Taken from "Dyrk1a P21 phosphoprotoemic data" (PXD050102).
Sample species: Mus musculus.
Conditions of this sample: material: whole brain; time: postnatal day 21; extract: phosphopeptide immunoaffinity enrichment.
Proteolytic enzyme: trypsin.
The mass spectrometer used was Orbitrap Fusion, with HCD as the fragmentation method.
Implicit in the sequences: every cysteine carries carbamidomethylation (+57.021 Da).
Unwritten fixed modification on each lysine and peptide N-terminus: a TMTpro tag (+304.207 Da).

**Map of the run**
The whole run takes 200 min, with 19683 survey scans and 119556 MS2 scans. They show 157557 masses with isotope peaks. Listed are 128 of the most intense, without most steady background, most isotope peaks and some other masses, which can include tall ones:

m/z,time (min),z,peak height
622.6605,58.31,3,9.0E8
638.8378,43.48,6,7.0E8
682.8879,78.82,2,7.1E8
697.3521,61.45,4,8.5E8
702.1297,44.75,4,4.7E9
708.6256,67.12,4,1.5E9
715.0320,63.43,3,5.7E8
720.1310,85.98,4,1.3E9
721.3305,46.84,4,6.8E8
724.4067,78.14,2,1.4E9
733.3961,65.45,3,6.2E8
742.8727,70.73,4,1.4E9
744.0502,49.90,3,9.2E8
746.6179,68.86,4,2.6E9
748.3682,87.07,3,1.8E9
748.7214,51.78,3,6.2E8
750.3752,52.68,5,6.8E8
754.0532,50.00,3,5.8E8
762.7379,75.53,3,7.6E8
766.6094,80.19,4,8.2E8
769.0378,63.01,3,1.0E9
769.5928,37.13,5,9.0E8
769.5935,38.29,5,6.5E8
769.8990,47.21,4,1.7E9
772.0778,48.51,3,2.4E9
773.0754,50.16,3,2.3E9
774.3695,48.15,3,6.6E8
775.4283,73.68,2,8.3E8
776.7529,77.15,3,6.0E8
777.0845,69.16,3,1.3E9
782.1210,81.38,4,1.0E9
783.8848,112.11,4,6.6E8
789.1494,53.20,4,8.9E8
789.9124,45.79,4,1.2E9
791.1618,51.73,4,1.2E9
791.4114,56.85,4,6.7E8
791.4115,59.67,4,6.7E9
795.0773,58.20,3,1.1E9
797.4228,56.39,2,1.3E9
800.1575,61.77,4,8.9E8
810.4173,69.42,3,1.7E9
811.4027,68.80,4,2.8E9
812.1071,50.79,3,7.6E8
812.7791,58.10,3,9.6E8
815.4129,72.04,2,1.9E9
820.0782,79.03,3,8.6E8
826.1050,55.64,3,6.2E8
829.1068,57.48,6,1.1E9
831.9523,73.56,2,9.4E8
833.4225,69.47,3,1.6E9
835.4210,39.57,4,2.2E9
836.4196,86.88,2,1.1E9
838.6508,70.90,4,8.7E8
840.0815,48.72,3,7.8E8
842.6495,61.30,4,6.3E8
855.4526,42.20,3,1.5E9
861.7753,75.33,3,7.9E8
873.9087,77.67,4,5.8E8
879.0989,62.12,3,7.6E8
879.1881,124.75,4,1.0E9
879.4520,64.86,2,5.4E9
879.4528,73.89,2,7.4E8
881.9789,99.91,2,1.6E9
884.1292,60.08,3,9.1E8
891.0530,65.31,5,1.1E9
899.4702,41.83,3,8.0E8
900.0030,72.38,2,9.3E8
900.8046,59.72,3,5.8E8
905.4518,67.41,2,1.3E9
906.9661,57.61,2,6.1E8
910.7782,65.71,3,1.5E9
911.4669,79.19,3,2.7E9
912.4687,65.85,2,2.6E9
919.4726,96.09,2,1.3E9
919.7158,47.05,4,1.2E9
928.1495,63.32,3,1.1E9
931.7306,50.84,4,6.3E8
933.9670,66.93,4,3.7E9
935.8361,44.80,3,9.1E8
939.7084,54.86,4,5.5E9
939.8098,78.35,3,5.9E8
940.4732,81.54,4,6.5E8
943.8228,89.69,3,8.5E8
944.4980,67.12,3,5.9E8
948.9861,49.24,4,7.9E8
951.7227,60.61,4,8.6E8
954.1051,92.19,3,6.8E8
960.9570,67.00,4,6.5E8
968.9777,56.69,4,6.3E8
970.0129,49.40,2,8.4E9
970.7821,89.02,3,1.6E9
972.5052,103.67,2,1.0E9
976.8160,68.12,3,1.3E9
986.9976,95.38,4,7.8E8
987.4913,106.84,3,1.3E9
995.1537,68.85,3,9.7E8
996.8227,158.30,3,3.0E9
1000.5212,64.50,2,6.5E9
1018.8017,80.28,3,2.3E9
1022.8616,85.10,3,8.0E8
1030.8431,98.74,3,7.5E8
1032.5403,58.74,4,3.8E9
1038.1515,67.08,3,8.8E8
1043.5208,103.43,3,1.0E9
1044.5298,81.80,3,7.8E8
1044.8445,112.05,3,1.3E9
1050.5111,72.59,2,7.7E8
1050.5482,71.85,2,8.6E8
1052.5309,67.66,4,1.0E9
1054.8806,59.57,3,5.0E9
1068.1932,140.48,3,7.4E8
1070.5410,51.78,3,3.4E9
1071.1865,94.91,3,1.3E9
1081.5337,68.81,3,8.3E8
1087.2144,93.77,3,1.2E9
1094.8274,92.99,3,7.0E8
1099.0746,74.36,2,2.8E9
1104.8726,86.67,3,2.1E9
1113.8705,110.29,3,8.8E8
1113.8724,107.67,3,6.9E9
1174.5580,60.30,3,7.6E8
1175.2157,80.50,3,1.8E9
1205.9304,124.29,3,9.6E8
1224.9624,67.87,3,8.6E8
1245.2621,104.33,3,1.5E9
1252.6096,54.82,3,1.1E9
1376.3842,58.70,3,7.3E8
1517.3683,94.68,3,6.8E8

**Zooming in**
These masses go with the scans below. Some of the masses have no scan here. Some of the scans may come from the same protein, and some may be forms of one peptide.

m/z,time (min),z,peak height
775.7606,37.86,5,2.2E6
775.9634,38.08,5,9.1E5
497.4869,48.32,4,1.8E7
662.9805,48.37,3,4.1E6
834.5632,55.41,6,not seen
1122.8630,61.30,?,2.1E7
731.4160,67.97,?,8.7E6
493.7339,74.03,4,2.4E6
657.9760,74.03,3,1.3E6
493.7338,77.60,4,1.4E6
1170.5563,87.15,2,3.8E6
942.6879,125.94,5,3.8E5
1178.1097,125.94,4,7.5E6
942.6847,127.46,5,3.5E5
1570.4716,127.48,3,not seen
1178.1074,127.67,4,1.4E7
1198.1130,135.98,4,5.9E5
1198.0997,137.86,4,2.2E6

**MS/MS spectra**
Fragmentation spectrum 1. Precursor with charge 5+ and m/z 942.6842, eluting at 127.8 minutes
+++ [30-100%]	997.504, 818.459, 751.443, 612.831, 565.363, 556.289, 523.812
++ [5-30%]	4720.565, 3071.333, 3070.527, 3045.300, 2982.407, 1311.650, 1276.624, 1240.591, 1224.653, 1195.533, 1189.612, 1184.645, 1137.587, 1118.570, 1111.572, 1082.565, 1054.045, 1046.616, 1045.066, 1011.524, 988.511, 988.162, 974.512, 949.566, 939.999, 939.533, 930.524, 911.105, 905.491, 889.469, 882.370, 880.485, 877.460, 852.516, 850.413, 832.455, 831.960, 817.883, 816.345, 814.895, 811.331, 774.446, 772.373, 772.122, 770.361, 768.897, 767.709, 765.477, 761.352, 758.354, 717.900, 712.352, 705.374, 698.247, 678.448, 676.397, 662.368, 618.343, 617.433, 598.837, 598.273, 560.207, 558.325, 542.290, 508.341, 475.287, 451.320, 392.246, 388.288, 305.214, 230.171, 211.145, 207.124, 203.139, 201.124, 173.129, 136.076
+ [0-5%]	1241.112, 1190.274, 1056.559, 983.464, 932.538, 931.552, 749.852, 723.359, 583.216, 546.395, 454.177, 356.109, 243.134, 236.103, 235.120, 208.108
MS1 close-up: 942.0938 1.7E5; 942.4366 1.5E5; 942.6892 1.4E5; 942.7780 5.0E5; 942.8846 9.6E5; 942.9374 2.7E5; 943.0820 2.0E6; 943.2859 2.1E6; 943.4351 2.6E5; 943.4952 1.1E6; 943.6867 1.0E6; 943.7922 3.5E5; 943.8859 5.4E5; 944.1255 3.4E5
Putative IDs:
1. IEDSQPHIPLIDDTDLEEDAALKQNSS(ph)PPSSLNK: 0.90
2. IEDSQPHIPLIDDTDLEEDAALKQNS(ph)SPPSSLNK: 0.05
Localization is not certain.
Interpreted peaks (top candidate): {"565.363": "y2", "997.504": "b15++", "523.812": "y7++", "556.289": "b7++", "612.831": "b8++", "974.512": "b6", "451.320": "y1", "774.446": "b11++", "877.460": "b5", "949.566": "y6", "717.900": "b10++", "1054.045": "b16++", "1046.616": "y7", "1224.653": "b8", "678.448": "y3", "889.469": "b13++", "1118.570": "b17++", "832.455": "b12++ iso1", "305.214": "tag ion", "765.477": "y4", "1111.572": "b7", "831.960": "b12++", "662.368": "b3", "201.124": "SL internal", "1311.650": "b21++", "852.516": "y5", "939.999": "b14++", "617.433": "ALK internal", "173.129": "SL-CO internal", "211.145": "IP internal", "475.287": "y6++", "558.325": "y8-H3PO4++", "207.124": "PH-CO internal", "1056.559": "b23+++", "243.134": "LE internal", "235.120": "PH internal", "932.538": "y6-NH3", "931.552": "y6-H2O", "546.395": "LK internal"}

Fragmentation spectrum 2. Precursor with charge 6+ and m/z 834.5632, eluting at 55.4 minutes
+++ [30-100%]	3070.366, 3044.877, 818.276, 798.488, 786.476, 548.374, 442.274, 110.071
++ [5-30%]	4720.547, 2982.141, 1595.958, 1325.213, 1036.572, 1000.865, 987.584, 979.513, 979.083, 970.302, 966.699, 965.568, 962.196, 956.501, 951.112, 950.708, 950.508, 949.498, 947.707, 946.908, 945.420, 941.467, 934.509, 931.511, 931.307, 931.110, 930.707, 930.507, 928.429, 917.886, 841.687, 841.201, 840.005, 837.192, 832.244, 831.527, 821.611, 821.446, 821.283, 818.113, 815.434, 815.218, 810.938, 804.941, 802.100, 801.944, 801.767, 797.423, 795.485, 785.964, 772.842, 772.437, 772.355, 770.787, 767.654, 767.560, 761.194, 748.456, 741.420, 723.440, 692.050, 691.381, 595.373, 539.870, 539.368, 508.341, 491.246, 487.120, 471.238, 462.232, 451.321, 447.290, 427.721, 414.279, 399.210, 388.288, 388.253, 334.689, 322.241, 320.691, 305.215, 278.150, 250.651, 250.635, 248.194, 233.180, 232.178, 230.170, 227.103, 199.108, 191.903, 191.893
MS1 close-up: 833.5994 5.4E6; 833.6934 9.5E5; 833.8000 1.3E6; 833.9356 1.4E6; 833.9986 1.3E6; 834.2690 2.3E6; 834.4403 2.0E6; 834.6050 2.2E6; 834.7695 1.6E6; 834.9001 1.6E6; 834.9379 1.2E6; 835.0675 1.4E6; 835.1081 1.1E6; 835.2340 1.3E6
Putative IDs:
1. HPEEGSPMSDGNPEHPSGQSHGPPT(ph)PPTT(ph)PKTELQSGK: 0.55
2. HPEEGSPMSDGNPEHPSGQS(ph)HGPPTPPTT(ph)PKTELQSGK: 0.15
3. HPEEGSPMSDGNPEHPS(ph)GQSHGPPTPPTT(ph)PKTELQSGK: 0.10
4. HPEEGSPMS(ph)DGNPEHPSGQSHGPPTPPTT(ph)PKTELQSGK: 0.05
Localization is not certain.
Interpreted peaks (top candidate): {"442.274": "b1", "798.488": "y9++", "110.071": "imm. H", "462.232": "b6-H2O++", "414.279": "a1", "451.321": "y1", "305.215": "tag ion", "595.373": "y3", "987.584": "y13-H3PO4++", "471.238": "b6++", "691.381": "y13+++", "334.689": "b3++", "941.467": "b6", "1036.572": "y13++", "399.210": "b4++", "723.440": "y4", "427.721": "b5++", "508.341": "y2", "930.507": "y11-H2O++", "1595.958": "y9", "840.005": "y10-H3PO4++", "797.423": "b4", "965.568": "y6"}

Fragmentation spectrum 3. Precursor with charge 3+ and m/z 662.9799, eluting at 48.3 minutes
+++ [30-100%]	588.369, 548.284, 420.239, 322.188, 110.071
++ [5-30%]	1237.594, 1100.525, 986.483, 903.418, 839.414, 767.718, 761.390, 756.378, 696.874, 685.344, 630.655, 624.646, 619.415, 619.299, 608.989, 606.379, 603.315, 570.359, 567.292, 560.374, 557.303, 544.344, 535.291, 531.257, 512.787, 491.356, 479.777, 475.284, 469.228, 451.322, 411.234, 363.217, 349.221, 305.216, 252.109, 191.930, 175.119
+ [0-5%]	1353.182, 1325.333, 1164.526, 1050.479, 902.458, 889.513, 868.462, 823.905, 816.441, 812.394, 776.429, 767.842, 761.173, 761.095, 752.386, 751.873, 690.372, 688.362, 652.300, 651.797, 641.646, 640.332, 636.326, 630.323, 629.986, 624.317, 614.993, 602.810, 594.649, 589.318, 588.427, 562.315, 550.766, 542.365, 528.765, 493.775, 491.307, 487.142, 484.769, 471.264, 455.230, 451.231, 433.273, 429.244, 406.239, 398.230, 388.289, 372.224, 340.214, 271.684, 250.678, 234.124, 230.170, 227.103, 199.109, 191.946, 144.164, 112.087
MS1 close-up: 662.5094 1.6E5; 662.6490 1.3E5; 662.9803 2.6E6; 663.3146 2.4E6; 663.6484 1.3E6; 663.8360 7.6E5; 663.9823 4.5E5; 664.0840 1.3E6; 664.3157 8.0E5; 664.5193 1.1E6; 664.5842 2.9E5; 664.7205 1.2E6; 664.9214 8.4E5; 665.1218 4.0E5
Putative IDs:
1. TS(ph)IHNFM(ox)AHPEFR: 0.55
2. T(ph)SIHNFM(ox)AHPEFR: 0.45
Localization is not certain.
Interpreted peaks (top candidate): {"110.071": "imm. H", "548.284": "y4", "588.369": "b3-H3PO4", "322.188": "y2", "420.239": "b5-H3PO4++", "839.414": "y7-CH4SO", "175.119": "y1", "475.284": "b2-H3PO4", "1100.525": "y9-CH4SO", "986.483": "y8-CH4SO", "756.378": "y6", "685.344": "y5", "363.217": "b4-H3PO4++", "469.228": "b5++", "252.109": "HN internal", "567.292": "b7-H3PO4++", "531.257": "y4-NH3", "305.216": "tag ion", "630.655": "prec-H3PO4+++ iso1", "1237.594": "y10-CH4SO", "903.418": "y7", "602.810": "b8-H3PO4++", "1164.526": "y9", "227.103": "PE internal", "493.775": "b6-H3PO4++", "630.323": "prec-H3PO4+++", "112.087": "imm. R-NH3", "1050.479": "y8", "451.231": "y3", "199.109": "PE-CO internal", "652.300": "b8++ iso1", "651.797": "b8++", "641.646": "prec-CH4SO+++"}

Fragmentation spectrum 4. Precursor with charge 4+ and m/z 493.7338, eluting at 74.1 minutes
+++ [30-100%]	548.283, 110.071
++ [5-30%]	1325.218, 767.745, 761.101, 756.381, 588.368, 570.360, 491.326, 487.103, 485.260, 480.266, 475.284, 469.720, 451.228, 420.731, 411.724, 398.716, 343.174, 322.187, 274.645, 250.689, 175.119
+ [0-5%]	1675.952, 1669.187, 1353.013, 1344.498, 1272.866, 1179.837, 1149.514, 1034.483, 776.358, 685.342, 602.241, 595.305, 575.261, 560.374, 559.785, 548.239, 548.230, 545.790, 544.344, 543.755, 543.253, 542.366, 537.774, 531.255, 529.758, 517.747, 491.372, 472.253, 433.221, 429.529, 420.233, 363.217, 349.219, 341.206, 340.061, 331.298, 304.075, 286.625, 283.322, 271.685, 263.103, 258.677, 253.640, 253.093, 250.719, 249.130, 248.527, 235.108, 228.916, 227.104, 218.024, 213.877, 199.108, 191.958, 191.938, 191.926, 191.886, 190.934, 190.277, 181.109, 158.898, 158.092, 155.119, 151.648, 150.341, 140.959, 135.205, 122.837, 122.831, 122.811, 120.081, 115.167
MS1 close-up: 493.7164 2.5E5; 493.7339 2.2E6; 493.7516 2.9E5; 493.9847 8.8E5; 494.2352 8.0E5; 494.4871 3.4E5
Putative IDs:
1. T(ph)SIHN(deam)FMAHPEFR: 0.90
Interpreted peaks: {"110.071": "imm. H", "548.283": "y4", "420.731": "b5-H3PO4++", "322.187": "y2", "274.645": "y4++", "451.228": "y3", "588.368": "b3-H3PO4", "475.284": "b2-H3PO4", "469.720": "b5++", "175.119": "y1", "756.381": "y6", "343.174": "y5++", "595.305": "b8-H3PO4++", "199.108": "PE-CO internal", "559.785": "b7-H3PO4++", "235.108": "N(deam)F-CO internal", "227.104": "PE internal", "429.529": "y10+++", "120.081": "imm. F", "531.255": "y4-NH3", "685.342": "y5", "575.261": "y9++", "1149.514": "y9", "363.217": "b4-H3PO4++", "1034.483": "y8", "263.103": "N(deam)F internal", "433.221": "y3-H2O", "517.747": "y8++", "158.092": "y1-NH3", "253.093": "HN(deam) internal", "543.253": "b6++"}

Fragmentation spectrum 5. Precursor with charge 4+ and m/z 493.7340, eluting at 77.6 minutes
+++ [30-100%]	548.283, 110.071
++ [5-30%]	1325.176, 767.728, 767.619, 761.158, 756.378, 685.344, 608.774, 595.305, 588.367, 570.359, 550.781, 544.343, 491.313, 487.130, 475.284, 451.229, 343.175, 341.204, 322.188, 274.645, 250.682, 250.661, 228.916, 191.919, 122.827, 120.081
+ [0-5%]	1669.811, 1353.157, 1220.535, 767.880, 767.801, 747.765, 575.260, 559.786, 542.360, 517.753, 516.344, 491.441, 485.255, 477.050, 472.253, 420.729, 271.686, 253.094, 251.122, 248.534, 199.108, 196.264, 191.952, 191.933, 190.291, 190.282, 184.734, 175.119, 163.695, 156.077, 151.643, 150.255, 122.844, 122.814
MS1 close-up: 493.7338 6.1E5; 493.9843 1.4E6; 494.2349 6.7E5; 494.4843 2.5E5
Same precursor as scan 4, but 3 min later. Shared peaks include scan 4's y3, y4, y4++, y5, y5++, y6, y8++ and y9++.
Putative IDs:
1. T(ph)SIHN(deam)FMAHPEFR: 0.90
Interpreted peaks: {"110.071": "imm. H", "548.283": "y4", "322.188": "y2", "274.645": "y4++", "588.367": "b3-H3PO4", "451.229": "y3", "756.378": "y6", "475.284": "b2-H3PO4", "343.175": "y5++", "595.305": "b8-H3PO4++", "685.344": "y5", "120.081": "imm. F", "608.774": "b7++", "575.260": "y9++", "175.119": "y1", "559.786": "b7-H3PO4++", "420.729": "b5-H3PO4++", "517.753": "y8++", "253.094": "HN(deam) internal"}

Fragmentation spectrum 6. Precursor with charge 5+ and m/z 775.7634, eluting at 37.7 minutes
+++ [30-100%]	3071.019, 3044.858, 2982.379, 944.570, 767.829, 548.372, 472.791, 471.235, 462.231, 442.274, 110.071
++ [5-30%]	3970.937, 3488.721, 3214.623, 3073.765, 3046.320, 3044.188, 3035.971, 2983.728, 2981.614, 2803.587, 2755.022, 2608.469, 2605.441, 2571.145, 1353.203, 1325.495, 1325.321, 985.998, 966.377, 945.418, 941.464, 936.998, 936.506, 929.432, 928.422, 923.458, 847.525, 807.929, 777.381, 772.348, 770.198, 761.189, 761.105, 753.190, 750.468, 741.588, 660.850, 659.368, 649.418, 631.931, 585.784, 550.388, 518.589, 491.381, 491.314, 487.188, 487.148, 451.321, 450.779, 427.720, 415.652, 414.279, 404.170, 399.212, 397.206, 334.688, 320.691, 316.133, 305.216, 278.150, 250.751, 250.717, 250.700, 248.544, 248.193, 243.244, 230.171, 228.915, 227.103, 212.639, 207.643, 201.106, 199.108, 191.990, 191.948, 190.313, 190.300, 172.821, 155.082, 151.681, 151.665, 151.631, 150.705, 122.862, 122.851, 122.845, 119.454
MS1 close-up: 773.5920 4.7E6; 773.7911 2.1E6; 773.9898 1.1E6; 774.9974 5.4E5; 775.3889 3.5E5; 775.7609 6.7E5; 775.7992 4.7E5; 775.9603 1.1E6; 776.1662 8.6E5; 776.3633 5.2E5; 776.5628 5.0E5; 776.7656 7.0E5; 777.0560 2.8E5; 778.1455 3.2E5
Putative IDs:
1. HPEEGSPMSDGNPEHPSGQS(ph)HGPPTPPTTPK: 0.30
2. HPEEGSPMSDGNPEHPS(ph)GQSHGPPTPPTTPK: 0.30
3. HPEEGSPMSDGNPEHPSGQSHGPPT(ph)PPTTPK: 0.20
4. HPEEGSPMS(ph)DGNPEHPSGQSHGPPTPPTTPK: 0.05
Localization is not certain.
Interpreted peaks (top candidate): {"442.274": "b1", "110.071": "imm. H", "548.372": "y2", "472.791": "y6++", "471.235": "b6++", "462.231": "b6-H2O++", "944.570": "y6", "414.279": "a1", "334.688": "b3++", "451.321": "y1", "941.464": "b6", "399.212": "b4++", "427.720": "b5++", "847.525": "y5", "936.506": "y16-H3PO4++", "750.468": "y4", "923.458": "b6-H2O", "397.206": "TPPT internal", "649.418": "y3", "316.133": "SPM internal", "305.216": "tag ion"}

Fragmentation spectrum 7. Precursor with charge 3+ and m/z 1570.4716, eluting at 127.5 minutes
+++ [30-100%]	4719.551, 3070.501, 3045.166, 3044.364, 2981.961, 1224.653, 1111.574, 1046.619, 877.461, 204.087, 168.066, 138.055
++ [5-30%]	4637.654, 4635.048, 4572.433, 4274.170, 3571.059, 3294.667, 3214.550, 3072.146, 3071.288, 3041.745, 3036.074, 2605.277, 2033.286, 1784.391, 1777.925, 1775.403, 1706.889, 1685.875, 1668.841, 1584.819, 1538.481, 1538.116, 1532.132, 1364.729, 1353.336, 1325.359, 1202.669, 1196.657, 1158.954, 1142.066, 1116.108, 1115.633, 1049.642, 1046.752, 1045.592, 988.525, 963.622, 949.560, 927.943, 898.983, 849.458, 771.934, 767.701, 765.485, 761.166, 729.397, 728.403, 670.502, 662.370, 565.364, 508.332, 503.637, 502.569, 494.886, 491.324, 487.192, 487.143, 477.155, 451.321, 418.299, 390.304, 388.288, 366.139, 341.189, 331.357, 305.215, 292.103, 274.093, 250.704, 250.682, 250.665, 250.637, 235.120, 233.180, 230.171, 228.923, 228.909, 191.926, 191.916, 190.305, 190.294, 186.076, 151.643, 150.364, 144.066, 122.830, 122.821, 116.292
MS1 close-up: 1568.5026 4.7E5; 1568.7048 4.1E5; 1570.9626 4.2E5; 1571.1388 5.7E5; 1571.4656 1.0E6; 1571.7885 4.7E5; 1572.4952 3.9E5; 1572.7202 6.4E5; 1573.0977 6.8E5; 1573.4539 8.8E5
Same neutral mass as scan 1, in a different charge state and at about the same time. The peaks in common include that scan's b5, b7, b8, y1, y2, y4, y6 and y7.
Putative IDs:
1. IEDSQPHIPLIDDTDLEEDAALKQNSS(ph)PPSSLNK: 0.80
2. IEDSQPHIPLIDDTDLEEDAALKQNS(ph)SPPSSLNK: 0.05
Localization is not certain.
Interpreted peaks (top candidate): {"1046.619": "y7", "877.461": "b5", "1111.574": "b7", "1224.653": "b8", "662.370": "b3", "451.321": "y1", "1196.657": "a8", "418.299": "b1", "305.215": "tag ion", "565.364": "y2", "949.560": "y6", "765.485": "y4", "1202.669": "y9-H3PO4", "1777.925": "b13", "1115.633": "y8-H3PO4", "390.304": "a1"}

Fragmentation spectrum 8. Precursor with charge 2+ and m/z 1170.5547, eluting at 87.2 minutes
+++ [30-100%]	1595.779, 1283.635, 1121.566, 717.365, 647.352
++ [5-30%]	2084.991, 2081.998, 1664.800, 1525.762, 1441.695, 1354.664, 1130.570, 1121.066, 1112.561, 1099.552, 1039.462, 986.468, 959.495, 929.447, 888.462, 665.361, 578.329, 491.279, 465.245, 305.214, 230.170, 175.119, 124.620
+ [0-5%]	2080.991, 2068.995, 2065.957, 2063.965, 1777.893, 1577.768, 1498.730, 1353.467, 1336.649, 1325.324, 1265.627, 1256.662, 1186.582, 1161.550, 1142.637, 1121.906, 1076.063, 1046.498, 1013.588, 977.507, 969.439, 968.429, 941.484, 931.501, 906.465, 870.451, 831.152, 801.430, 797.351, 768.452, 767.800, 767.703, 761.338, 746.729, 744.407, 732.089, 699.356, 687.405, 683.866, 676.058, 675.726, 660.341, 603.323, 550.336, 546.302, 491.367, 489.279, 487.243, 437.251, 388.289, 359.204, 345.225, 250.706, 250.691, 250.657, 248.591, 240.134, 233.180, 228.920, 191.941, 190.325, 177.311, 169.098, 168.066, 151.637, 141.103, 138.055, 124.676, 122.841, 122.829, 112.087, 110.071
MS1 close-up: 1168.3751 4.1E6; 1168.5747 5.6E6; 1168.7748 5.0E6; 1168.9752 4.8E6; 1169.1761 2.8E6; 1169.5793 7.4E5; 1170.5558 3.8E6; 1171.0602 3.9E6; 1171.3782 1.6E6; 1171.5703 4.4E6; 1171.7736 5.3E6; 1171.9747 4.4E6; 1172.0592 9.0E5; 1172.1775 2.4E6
Putative IDs:
1. CLS(ph)PGSAPSLGPDGGGGGSGLR: 0.99
Interpreted peaks: {"1121.566": "prec-H3PO4++", "717.365": "y9", "647.352": "b3-H3PO4", "1595.779": "y19", "1283.635": "y15", "465.245": "b1", "986.468": "y12", "959.495": "b7-H3PO4", "175.119": "y1", "578.329": "b2", "305.214": "tag ion", "888.462": "b6-H3PO4", "1039.462": "b7-H2O", "1441.695": "y17", "1525.762": "b13-H3PO4", "929.447": "y11", "1664.800": "y20-H3PO4", "1099.552": "y13", "1777.893": "y21-H3PO4", "1577.768": "y19-H2O", "1256.662": "b10-H3PO4", "550.336": "a2", "1265.627": "y15-H2O", "969.439": "y12-NH3", "1498.730": "y18", "1161.550": "prec-H2O++", "489.279": "y5", "968.429": "b6-H2O", "437.251": "a1", "546.302": "y6", "660.341": "y8", "744.407": "b4-H3PO4", "112.087": "imm. R-NH3", "603.323": "y7", "801.430": "b5-H3PO4", "169.098": "AP internal", "345.225": "y3", "699.356": "y9-H2O", "141.103": "AP-CO internal", "1186.582": "y14"}

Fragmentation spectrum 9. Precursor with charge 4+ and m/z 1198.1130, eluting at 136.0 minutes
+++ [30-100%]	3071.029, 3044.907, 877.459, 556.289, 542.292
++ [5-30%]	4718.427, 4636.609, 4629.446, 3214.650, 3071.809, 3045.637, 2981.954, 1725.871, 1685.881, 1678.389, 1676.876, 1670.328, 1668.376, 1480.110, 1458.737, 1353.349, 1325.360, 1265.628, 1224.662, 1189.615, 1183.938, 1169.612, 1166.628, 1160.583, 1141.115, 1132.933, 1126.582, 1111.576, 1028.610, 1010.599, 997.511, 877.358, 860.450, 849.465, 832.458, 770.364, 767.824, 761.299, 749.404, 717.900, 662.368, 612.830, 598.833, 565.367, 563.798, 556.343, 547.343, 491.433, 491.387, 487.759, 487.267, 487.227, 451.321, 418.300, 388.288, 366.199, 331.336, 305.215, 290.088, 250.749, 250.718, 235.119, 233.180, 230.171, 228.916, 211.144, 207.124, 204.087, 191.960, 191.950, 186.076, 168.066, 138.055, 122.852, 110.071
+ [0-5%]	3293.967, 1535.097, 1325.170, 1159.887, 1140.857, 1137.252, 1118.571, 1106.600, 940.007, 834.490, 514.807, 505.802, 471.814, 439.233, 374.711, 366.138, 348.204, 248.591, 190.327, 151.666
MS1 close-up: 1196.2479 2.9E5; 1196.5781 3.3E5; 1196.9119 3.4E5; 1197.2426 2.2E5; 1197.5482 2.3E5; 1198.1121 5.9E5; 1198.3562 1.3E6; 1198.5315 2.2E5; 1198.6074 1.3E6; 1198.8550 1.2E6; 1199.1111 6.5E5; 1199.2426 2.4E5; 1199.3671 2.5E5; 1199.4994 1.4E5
Putative IDs:
1. IEDSQPHIPLIDDTDLEEDAALKQNSS(ph)PPS(ph)SLNK: 0.45
2. IEDSQPHIPLIDDTDLEEDAALKQNSS(ph)PPSS(ph)LNK: 0.35
Localization is not certain.
Interpreted peaks (top candidate): {"556.289": "b7++", "877.459": "b5", "612.830": "b8++", "1028.610": "y7-H3PO4", "451.321": "y1", "662.368": "b3", "1111.576": "b7", "1224.662": "b8", "1126.582": "y7", "305.215": "tag ion", "849.465": "a5", "418.300": "b1", "565.367": "y2", "997.511": "b15++", "717.900": "b10++", "563.798": "y7++", "110.071": "imm. H", "547.343": "b2", "749.404": "b4", "1118.571": "b17++", "348.204": "PHI internal", "940.007": "b14++", "514.807": "y7-H3PO4++", "1106.600": "y15-H3PO4++", "1137.252": "b25+++", "834.490": "y5-H3PO4"}

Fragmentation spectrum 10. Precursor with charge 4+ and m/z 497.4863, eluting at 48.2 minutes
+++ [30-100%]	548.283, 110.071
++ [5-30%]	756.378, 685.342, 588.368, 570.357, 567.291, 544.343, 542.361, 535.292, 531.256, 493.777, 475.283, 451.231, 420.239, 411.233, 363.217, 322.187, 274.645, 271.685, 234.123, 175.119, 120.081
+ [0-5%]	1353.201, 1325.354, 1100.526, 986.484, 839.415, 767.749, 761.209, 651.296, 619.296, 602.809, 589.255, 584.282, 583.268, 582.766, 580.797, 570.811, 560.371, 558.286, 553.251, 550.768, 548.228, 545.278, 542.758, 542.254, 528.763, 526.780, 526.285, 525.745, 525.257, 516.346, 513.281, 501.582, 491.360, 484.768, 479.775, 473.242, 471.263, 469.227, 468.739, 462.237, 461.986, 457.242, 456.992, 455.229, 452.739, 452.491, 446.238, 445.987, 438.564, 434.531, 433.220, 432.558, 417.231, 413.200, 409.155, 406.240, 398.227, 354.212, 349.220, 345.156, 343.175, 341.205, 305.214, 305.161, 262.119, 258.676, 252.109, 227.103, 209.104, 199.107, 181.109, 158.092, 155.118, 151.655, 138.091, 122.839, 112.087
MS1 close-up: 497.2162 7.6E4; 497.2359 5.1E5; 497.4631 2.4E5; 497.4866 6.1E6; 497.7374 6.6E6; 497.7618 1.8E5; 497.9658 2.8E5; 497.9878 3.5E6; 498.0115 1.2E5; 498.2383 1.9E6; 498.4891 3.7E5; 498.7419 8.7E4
Against scan 5, the neutral mass is about 15.01 Da heavier. The peaks in common include that scan's y1, y2, y3, y4, y4++, y5, y5++ and y6. Moved by the same mass, divided by the ion's charge: that scan's y9++ to 582.766.
Putative IDs:
1. T(ph)SIHNFM(ox)AHPEFR: 0.50
2. TS(ph)IHNFM(ox)AHPEFR: 0.50
Localization is not certain.
Interpreted peaks (top candidate): {"110.071": "imm. H", "548.283": "y4", "322.187": "y2", "274.645": "y4++", "451.231": "y3", "420.239": "b5-H3PO4++", "588.368": "b3-H3PO4", "175.119": "y1", "475.283": "b2-H3PO4", "493.777": "b6-H3PO4++", "363.217": "b4-H3PO4++", "685.342": "y5", "756.378": "y6", "567.291": "b7-H3PO4++", "120.081": "imm. F", "234.123": "NF-CO internal", "531.256": "y4-NH3", "839.415": "y7-CH4SO", "550.768": "y9-CH4SO++", "252.109": "HN internal", "181.109": "AH-CO internal", "227.103": "PE internal", "199.107": "PE-CO internal", "343.175": "y5++", "305.161": "y2-NH3", "434.531": "y10+++", "542.758": "b6++", "469.227": "b5++", "583.268": "y9++ iso1", "602.809": "b8-H3PO4++", "262.119": "NF internal", "619.296": "y10-CH4SO++", "582.766": "y9++", "651.296": "y10++", "986.484": "y8-CH4SO", "409.155": "NFM(ox) internal", "433.220": "y3-H2O", "158.092": "y1-NH3", "525.745": "y8++", "1100.526": "y9-CH4SO", "112.087": "imm. R-NH3", "305.214": "tag ion", "209.104": "AH internal"}

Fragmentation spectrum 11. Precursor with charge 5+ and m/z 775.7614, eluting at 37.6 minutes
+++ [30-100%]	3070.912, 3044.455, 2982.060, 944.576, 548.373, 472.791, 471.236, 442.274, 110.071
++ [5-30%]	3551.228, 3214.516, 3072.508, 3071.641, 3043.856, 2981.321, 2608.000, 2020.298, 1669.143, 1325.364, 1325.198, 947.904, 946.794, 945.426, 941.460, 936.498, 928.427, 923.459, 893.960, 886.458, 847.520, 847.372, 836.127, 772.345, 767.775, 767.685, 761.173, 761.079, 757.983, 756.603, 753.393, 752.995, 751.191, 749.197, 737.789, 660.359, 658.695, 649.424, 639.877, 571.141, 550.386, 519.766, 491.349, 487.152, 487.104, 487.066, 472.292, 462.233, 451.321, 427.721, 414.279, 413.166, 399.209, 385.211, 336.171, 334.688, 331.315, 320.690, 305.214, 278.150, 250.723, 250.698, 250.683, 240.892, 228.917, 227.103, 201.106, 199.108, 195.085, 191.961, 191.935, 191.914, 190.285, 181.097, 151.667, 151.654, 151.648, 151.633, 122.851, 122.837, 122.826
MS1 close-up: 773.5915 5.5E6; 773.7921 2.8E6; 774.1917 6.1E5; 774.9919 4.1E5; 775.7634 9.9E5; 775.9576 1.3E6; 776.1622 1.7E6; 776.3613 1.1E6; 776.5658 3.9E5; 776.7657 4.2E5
Putative IDs:
1. HPEEGSPMSDGNPEHPSGQSHGPPT(ph)PPTTPK: 0.40
2. HPEEGSPMSDGNPEHPS(ph)GQSHGPPTPPTTPK: 0.20
3. HPEEGSPMSDGNPEHPSGQS(ph)HGPPTPPTTPK: 0.20
Localization is not certain.
Interpreted peaks (top candidate): {"442.274": "b1", "548.373": "y2", "944.576": "y6", "110.071": "imm. H", "472.791": "y6++", "471.236": "b6++", "334.688": "b3++", "414.279": "a1", "451.321": "y1", "462.233": "b6-H2O++", "936.498": "y16-H3PO4++", "399.209": "b4++", "427.721": "b5++", "847.520": "y5", "941.460": "b6", "923.459": "b6-H2O", "649.424": "y3", "413.166": "PEEG internal", "639.877": "y10-H3PO4++", "660.359": "y9++", "305.214": "tag ion", "519.766": "b7++"}

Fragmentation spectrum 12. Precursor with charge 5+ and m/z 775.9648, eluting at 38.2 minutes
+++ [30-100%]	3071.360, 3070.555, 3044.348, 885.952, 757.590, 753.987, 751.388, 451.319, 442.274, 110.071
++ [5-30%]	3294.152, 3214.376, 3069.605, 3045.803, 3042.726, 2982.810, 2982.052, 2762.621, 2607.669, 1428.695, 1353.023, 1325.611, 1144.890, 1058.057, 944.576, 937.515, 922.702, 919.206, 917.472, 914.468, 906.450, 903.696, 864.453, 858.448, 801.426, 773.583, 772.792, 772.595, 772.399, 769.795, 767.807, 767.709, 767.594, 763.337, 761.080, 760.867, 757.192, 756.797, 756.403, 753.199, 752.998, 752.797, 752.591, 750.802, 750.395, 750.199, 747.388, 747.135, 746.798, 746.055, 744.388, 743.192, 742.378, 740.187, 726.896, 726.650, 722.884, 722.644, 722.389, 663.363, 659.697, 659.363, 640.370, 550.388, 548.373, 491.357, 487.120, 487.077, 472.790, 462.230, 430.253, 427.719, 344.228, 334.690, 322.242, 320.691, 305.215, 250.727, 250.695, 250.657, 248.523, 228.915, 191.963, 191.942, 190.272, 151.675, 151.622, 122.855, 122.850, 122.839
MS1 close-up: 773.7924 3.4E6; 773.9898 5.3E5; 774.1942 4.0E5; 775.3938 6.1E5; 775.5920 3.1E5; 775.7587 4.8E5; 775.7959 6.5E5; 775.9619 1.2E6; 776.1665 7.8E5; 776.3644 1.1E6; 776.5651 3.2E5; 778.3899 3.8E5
Putative IDs:
1. HPEEGS(ph)PMSDGNPEHPSGQSHGPPTPPTTPK as its M+1 isotope: 0.55
Interpreted peaks: {"451.319": "y1", "442.274": "b1", "110.071": "imm. H", "548.373": "y2", "944.576": "y6", "472.790": "y6++", "305.215": "tag ion", "334.690": "b3++", "462.230": "b6-H3PO4++", "640.370": "a3", "427.719": "b5++"}

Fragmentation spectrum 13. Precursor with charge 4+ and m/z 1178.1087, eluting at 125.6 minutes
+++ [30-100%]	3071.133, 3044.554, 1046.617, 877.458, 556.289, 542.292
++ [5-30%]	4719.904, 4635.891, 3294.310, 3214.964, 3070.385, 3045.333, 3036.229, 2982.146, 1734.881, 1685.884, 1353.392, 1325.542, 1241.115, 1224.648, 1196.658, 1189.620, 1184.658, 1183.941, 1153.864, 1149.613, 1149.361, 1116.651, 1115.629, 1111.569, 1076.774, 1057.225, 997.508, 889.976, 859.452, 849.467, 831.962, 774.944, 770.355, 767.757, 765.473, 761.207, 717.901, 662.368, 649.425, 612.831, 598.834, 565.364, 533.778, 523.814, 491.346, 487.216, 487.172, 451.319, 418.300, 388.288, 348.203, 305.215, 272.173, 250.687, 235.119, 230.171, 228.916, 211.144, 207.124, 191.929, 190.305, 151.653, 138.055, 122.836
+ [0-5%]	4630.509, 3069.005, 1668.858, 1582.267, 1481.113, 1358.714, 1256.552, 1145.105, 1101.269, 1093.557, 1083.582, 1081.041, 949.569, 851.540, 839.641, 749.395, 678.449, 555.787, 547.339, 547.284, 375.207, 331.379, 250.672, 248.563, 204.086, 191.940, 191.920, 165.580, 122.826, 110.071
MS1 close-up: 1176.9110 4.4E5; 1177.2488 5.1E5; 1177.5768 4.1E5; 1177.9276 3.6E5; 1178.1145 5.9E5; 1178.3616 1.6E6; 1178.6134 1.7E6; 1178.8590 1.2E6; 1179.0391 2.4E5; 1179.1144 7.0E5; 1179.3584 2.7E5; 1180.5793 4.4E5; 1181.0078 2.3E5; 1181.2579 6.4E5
Same neutral mass as scan 1, in a different charge state, but 2 min earlier. The peaks in common include that scan's b15++, y1, y2, y3, y4, y6, y7 and y7++.
Putative IDs:
1. IEDSQPHIPLIDDTDLEEDAALKQNSS(ph)PPSSLNK: 0.90
2. IEDSQPHIPLIDDTDLEEDAALKQNS(ph)SPPSSLNK: 0.10
Localization is not certain.
Interpreted peaks (top candidate): {"556.289": "b7++", "877.458": "b5", "1046.617": "y7", "612.831": "b8++", "451.319": "y1", "1224.648": "b8", "662.368": "b3", "1111.569": "b7", "565.364": "y2", "523.814": "y7++", "717.901": "b10++", "305.215": "tag ion", "831.962": "b12++", "418.300": "b1", "765.473": "y4", "348.203": "PHI internal", "997.508": "b15++", "1196.658": "a8", "849.467": "a5", "859.452": "b5-H2O", "1734.881": "y26-NH3++", "547.339": "b2", "949.569": "y6", "749.395": "b4", "547.284": "b7-H2O++", "678.449": "y3", "110.071": "imm. H", "1358.714": "y19++", "1083.582": "a7", "1093.557": "b7-H2O"}

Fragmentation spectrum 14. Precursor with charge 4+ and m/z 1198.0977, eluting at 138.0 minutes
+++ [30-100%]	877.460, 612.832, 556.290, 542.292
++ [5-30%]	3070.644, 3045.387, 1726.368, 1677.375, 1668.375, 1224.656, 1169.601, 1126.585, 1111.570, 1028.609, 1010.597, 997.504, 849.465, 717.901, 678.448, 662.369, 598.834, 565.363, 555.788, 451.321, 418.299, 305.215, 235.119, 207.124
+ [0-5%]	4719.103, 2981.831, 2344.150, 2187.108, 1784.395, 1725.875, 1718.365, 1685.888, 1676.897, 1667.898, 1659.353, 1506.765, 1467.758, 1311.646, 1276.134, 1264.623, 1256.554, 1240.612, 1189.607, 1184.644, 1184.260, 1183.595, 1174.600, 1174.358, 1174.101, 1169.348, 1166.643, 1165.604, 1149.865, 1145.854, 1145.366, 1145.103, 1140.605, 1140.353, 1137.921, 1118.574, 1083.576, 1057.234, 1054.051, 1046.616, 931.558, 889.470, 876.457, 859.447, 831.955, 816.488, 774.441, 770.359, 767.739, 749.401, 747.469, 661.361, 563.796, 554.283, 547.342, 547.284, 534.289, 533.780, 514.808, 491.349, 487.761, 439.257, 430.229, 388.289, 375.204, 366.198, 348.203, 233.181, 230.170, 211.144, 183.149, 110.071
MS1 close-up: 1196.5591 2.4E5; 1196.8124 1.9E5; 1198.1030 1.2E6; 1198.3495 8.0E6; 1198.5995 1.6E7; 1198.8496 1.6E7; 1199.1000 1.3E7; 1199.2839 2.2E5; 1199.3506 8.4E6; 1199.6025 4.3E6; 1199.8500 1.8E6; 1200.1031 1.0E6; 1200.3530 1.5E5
Compared with scan 13, this peptide measures about 79.96 Da heavier. Shared peaks include scan 13's b8, b8++, b10++, b12++, b15++, y1, y2 and y3. Moved by the same mass, divided by the ion's charge: scan 13's y7 to 1126.585, y7++ to 563.796.
Putative IDs:
1. IEDSQPHIPLIDDTDLEEDAALKQNSS(ph)PPSS(ph)LNK: 0.65
2. IEDSQPHIPLIDDTDLEEDAALKQNSS(ph)PPS(ph)SLNK: 0.20
3. IEDSQPHIPLIDDTDLEEDAALKQNS(ph)SPPSS(ph)LNK: 0.10
Localization is not certain.
Interpreted peaks (top candidate): {"556.290": "b7++", "877.460": "b5", "612.832": "b8++", "207.124": "PH-CO internal", "662.369": "b3", "1028.609": "y7-H3PO4", "1111.570": "b7", "1224.656": "b8", "235.119": "PH internal", "1126.585": "y7", "451.321": "y1", "565.363": "y2", "997.504": "b15++", "418.299": "b1", "305.215": "tag ion", "717.901": "b10++", "678.448": "y3", "849.465": "a5", "749.401": "b4", "1118.574": "b17++", "831.955": "b12++", "859.447": "b5-H2O", "547.342": "b2", "563.796": "y7++", "774.441": "b11++", "211.144": "IP internal", "348.203": "PHI internal", "889.470": "b13++", "514.808": "y7-H3PO4++", "931.558": "y6-H3PO4", "110.071": "imm. H", "1240.612": "b19++", "554.283": "PLIDD internal", "747.469": "y4-H3PO4", "1311.646": "b21++", "1083.576": "a7", "661.361": "b9++", "1276.134": "b20++", "439.257": "PLID internal", "183.149": "IP-CO internal", "1054.051": "b16++", "547.284": "b7-H2O++"}

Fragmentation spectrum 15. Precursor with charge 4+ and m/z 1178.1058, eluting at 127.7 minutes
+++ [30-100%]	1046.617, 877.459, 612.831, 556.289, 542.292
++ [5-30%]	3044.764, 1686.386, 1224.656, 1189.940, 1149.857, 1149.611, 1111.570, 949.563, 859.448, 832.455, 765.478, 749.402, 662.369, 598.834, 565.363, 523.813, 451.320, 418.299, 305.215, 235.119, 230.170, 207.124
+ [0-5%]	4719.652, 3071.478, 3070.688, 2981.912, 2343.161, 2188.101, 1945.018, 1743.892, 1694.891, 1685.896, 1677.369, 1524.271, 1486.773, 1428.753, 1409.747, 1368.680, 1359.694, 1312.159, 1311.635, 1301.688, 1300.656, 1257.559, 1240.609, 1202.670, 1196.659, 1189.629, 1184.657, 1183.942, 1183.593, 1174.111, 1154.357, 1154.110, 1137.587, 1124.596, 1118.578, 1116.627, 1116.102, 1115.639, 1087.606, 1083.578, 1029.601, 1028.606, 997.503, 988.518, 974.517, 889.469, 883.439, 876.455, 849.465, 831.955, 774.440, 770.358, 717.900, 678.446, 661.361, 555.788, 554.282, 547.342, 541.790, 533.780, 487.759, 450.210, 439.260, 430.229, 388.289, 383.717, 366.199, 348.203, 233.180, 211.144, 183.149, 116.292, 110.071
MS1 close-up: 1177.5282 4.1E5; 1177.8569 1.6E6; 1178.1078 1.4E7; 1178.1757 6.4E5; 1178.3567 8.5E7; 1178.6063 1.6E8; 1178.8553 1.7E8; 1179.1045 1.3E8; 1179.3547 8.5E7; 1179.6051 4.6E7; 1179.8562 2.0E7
Same neutral mass as scan 1, in a different charge state and at about the same time. Shared peaks include scan 1's b21++, y1, y2, y3, y4, y6, y7 and y7++.
Putative IDs:
1. IEDSQPHIPLIDDTDLEEDAALKQNSS(ph)PPSSLNK: 0.85
2. IEDSQPHIPLIDDTDLEEDAALKQNS(ph)SPPSSLNK: 0.15
Localization is not certain.
Interpreted peaks (top candidate): {"556.289": "b7++", "877.459": "b5", "1046.617": "y7", "612.831": "b8++", "207.124": "PH-CO internal", "662.369": "b3", "1111.570": "b7", "235.119": "PH internal", "1224.656": "b8", "451.320": "y1", "565.363": "y2", "523.813": "y7++", "949.563": "y6", "859.448": "b5-H2O", "765.478": "y4", "305.215": "tag ion", "749.402": "b4", "418.299": "b1", "832.455": "b12++ iso1", "1196.659": "a8", "849.465": "a5", "717.900": "b10++", "997.503": "b15++", "1202.670": "y9-H3PO4", "211.144": "IP internal", "678.446": "y3", "110.071": "imm. H", "831.955": "b12++", "889.469": "b13++", "547.342": "b2", "1115.639": "y8-H3PO4", "348.203": "PHI internal", "1300.656": "y9", "774.440": "b11++", "183.149": "IP-CO internal", "1311.635": "b21++", "1240.609": "b19++", "1118.578": "b17++", "554.282": "PLIDD internal", "1083.578": "a7", "1029.601": "y7-H2O iso1", "1028.606": "y7-H2O", "661.361": "b9++", "1524.271": "y22++", "974.517": "b6", "450.210": "SQPH internal"}

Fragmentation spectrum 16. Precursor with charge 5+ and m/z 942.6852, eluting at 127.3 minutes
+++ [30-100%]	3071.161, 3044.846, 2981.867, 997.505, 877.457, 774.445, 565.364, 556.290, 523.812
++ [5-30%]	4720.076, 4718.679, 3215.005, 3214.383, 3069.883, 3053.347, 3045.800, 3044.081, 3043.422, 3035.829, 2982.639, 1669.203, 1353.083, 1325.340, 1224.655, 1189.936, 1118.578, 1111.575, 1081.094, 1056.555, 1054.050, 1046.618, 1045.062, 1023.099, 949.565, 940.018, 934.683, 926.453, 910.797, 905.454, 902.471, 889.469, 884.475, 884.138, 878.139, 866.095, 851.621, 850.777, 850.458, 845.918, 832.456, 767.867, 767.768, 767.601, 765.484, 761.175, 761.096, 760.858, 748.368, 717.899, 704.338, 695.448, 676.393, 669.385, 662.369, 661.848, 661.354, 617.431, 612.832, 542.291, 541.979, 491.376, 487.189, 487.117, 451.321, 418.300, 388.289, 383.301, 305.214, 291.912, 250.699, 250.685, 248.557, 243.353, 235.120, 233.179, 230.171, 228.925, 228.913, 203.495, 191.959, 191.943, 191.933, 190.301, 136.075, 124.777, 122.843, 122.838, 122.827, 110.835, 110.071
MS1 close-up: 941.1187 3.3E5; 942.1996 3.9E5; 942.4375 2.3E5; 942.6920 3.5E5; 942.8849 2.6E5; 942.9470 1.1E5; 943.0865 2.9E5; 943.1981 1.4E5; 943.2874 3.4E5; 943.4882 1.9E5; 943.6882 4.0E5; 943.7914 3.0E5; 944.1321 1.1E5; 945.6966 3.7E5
The same neutral mass as scan 15, in a different charge state and at about the same time. Recurring here: that scan's b15++, b17++, y1, y2, y4, y6, y7 and y7++.
Putative IDs:
1. IEDSQPHIPLIDDTDLEEDAALKQNSS(ph)PPSSLNK: 0.80
2. IEDSQPHIPLIDDTDLEEDAALKQNS(ph)SPPSSLNK: 0.20
Localization is not certain.
Interpreted peaks (top candidate): {"997.505": "b15++", "556.290": "b7++", "523.812": "y7++", "774.445": "b11++", "877.457": "b5", "565.364": "y2", "612.832": "b8++", "451.321": "y1", "1046.618": "y7", "717.899": "b10++", "1054.050": "b16++", "1111.575": "b7", "1118.578": "b17++", "305.214": "tag ion", "1224.655": "b8", "949.565": "y6", "889.469": "b13++", "662.369": "b3", "765.484": "y4", "661.354": "b9++", "1056.555": "b23+++", "110.071": "imm. H", "617.431": "ALK internal", "418.300": "b1"}

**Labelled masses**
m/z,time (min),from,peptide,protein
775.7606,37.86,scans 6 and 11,HPEEGSPMSDGNPEHPSGQSHGPPT(ph)PPTTPK (site uncertain),Sox10
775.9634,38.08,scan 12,HPEEGS(ph)PMSDGNPEHPSGQSHGPPTPPTTPK as its M+1 isotope (uncertain),"Sox10, if the peptide is right"
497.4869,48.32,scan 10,T(ph)SIHNFM(ox)AHPEFR (site uncertain),Atp2b2
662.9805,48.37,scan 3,TS(ph)IHNFM(ox)AHPEFR (site uncertain),Atp2b2
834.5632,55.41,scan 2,HPEEGSPMSDGNPEHPSGQSHGPPT(ph)PPTT(ph)PKTELQSGK (site uncertain),Sox10
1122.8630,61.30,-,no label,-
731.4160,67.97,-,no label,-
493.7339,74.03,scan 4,T(ph)SIHN(deam)FMAHPEFR,Atp2b2
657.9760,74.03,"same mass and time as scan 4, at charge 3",T(ph)SIHN(deam)FMAHPEFR,Atp2b2
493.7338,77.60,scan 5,T(ph)SIHN(deam)FMAHPEFR,Atp2b2
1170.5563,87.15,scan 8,CLS(ph)PGSAPSLGPDGGGGGSGLR,Sox10
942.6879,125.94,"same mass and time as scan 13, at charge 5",IEDSQPHIPLIDDTDLEEDAALKQNSS(ph)PPSSLNK (site uncertain),Atp2b2
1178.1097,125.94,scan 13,IEDSQPHIPLIDDTDLEEDAALKQNSS(ph)PPSSLNK (site uncertain),Atp2b2
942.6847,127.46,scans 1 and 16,IEDSQPHIPLIDDTDLEEDAALKQNSS(ph)PPSSLNK (site uncertain),Atp2b2
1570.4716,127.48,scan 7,IEDSQPHIPLIDDTDLEEDAALKQNSS(ph)PPSSLNK (site uncertain),Atp2b2
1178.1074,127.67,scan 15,IEDSQPHIPLIDDTDLEEDAALKQNSS(ph)PPSSLNK (site uncertain),Atp2b2
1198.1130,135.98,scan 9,IEDSQPHIPLIDDTDLEEDAALKQNSS(ph)PPS(ph)SLNK (only a guess),"Atp2b2, if the peptide is right"
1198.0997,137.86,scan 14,IEDSQPHIPLIDDTDLEEDAALKQNSS(ph)PPSS(ph)LNK (site uncertain),Atp2b2

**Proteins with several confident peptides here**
- Scans 1, 3, 4, 5, 7, 10, 13, 14, 15 and 16: 2 peptides of Plasma membrane calcium-transporting ATPase 2 (Atp2b2, Q9R0K7). These scans cover residues 1117-1163 of its 1198 residues. Scan 9 may belong here too.
- Scans 2, 6, 8 and 11: 3 peptides of Transcription factor SOX-10 (Sox10, Q04888). These scans cover residues 22-43 and 216-253 of its 466 residues. Scan 12 may belong here too.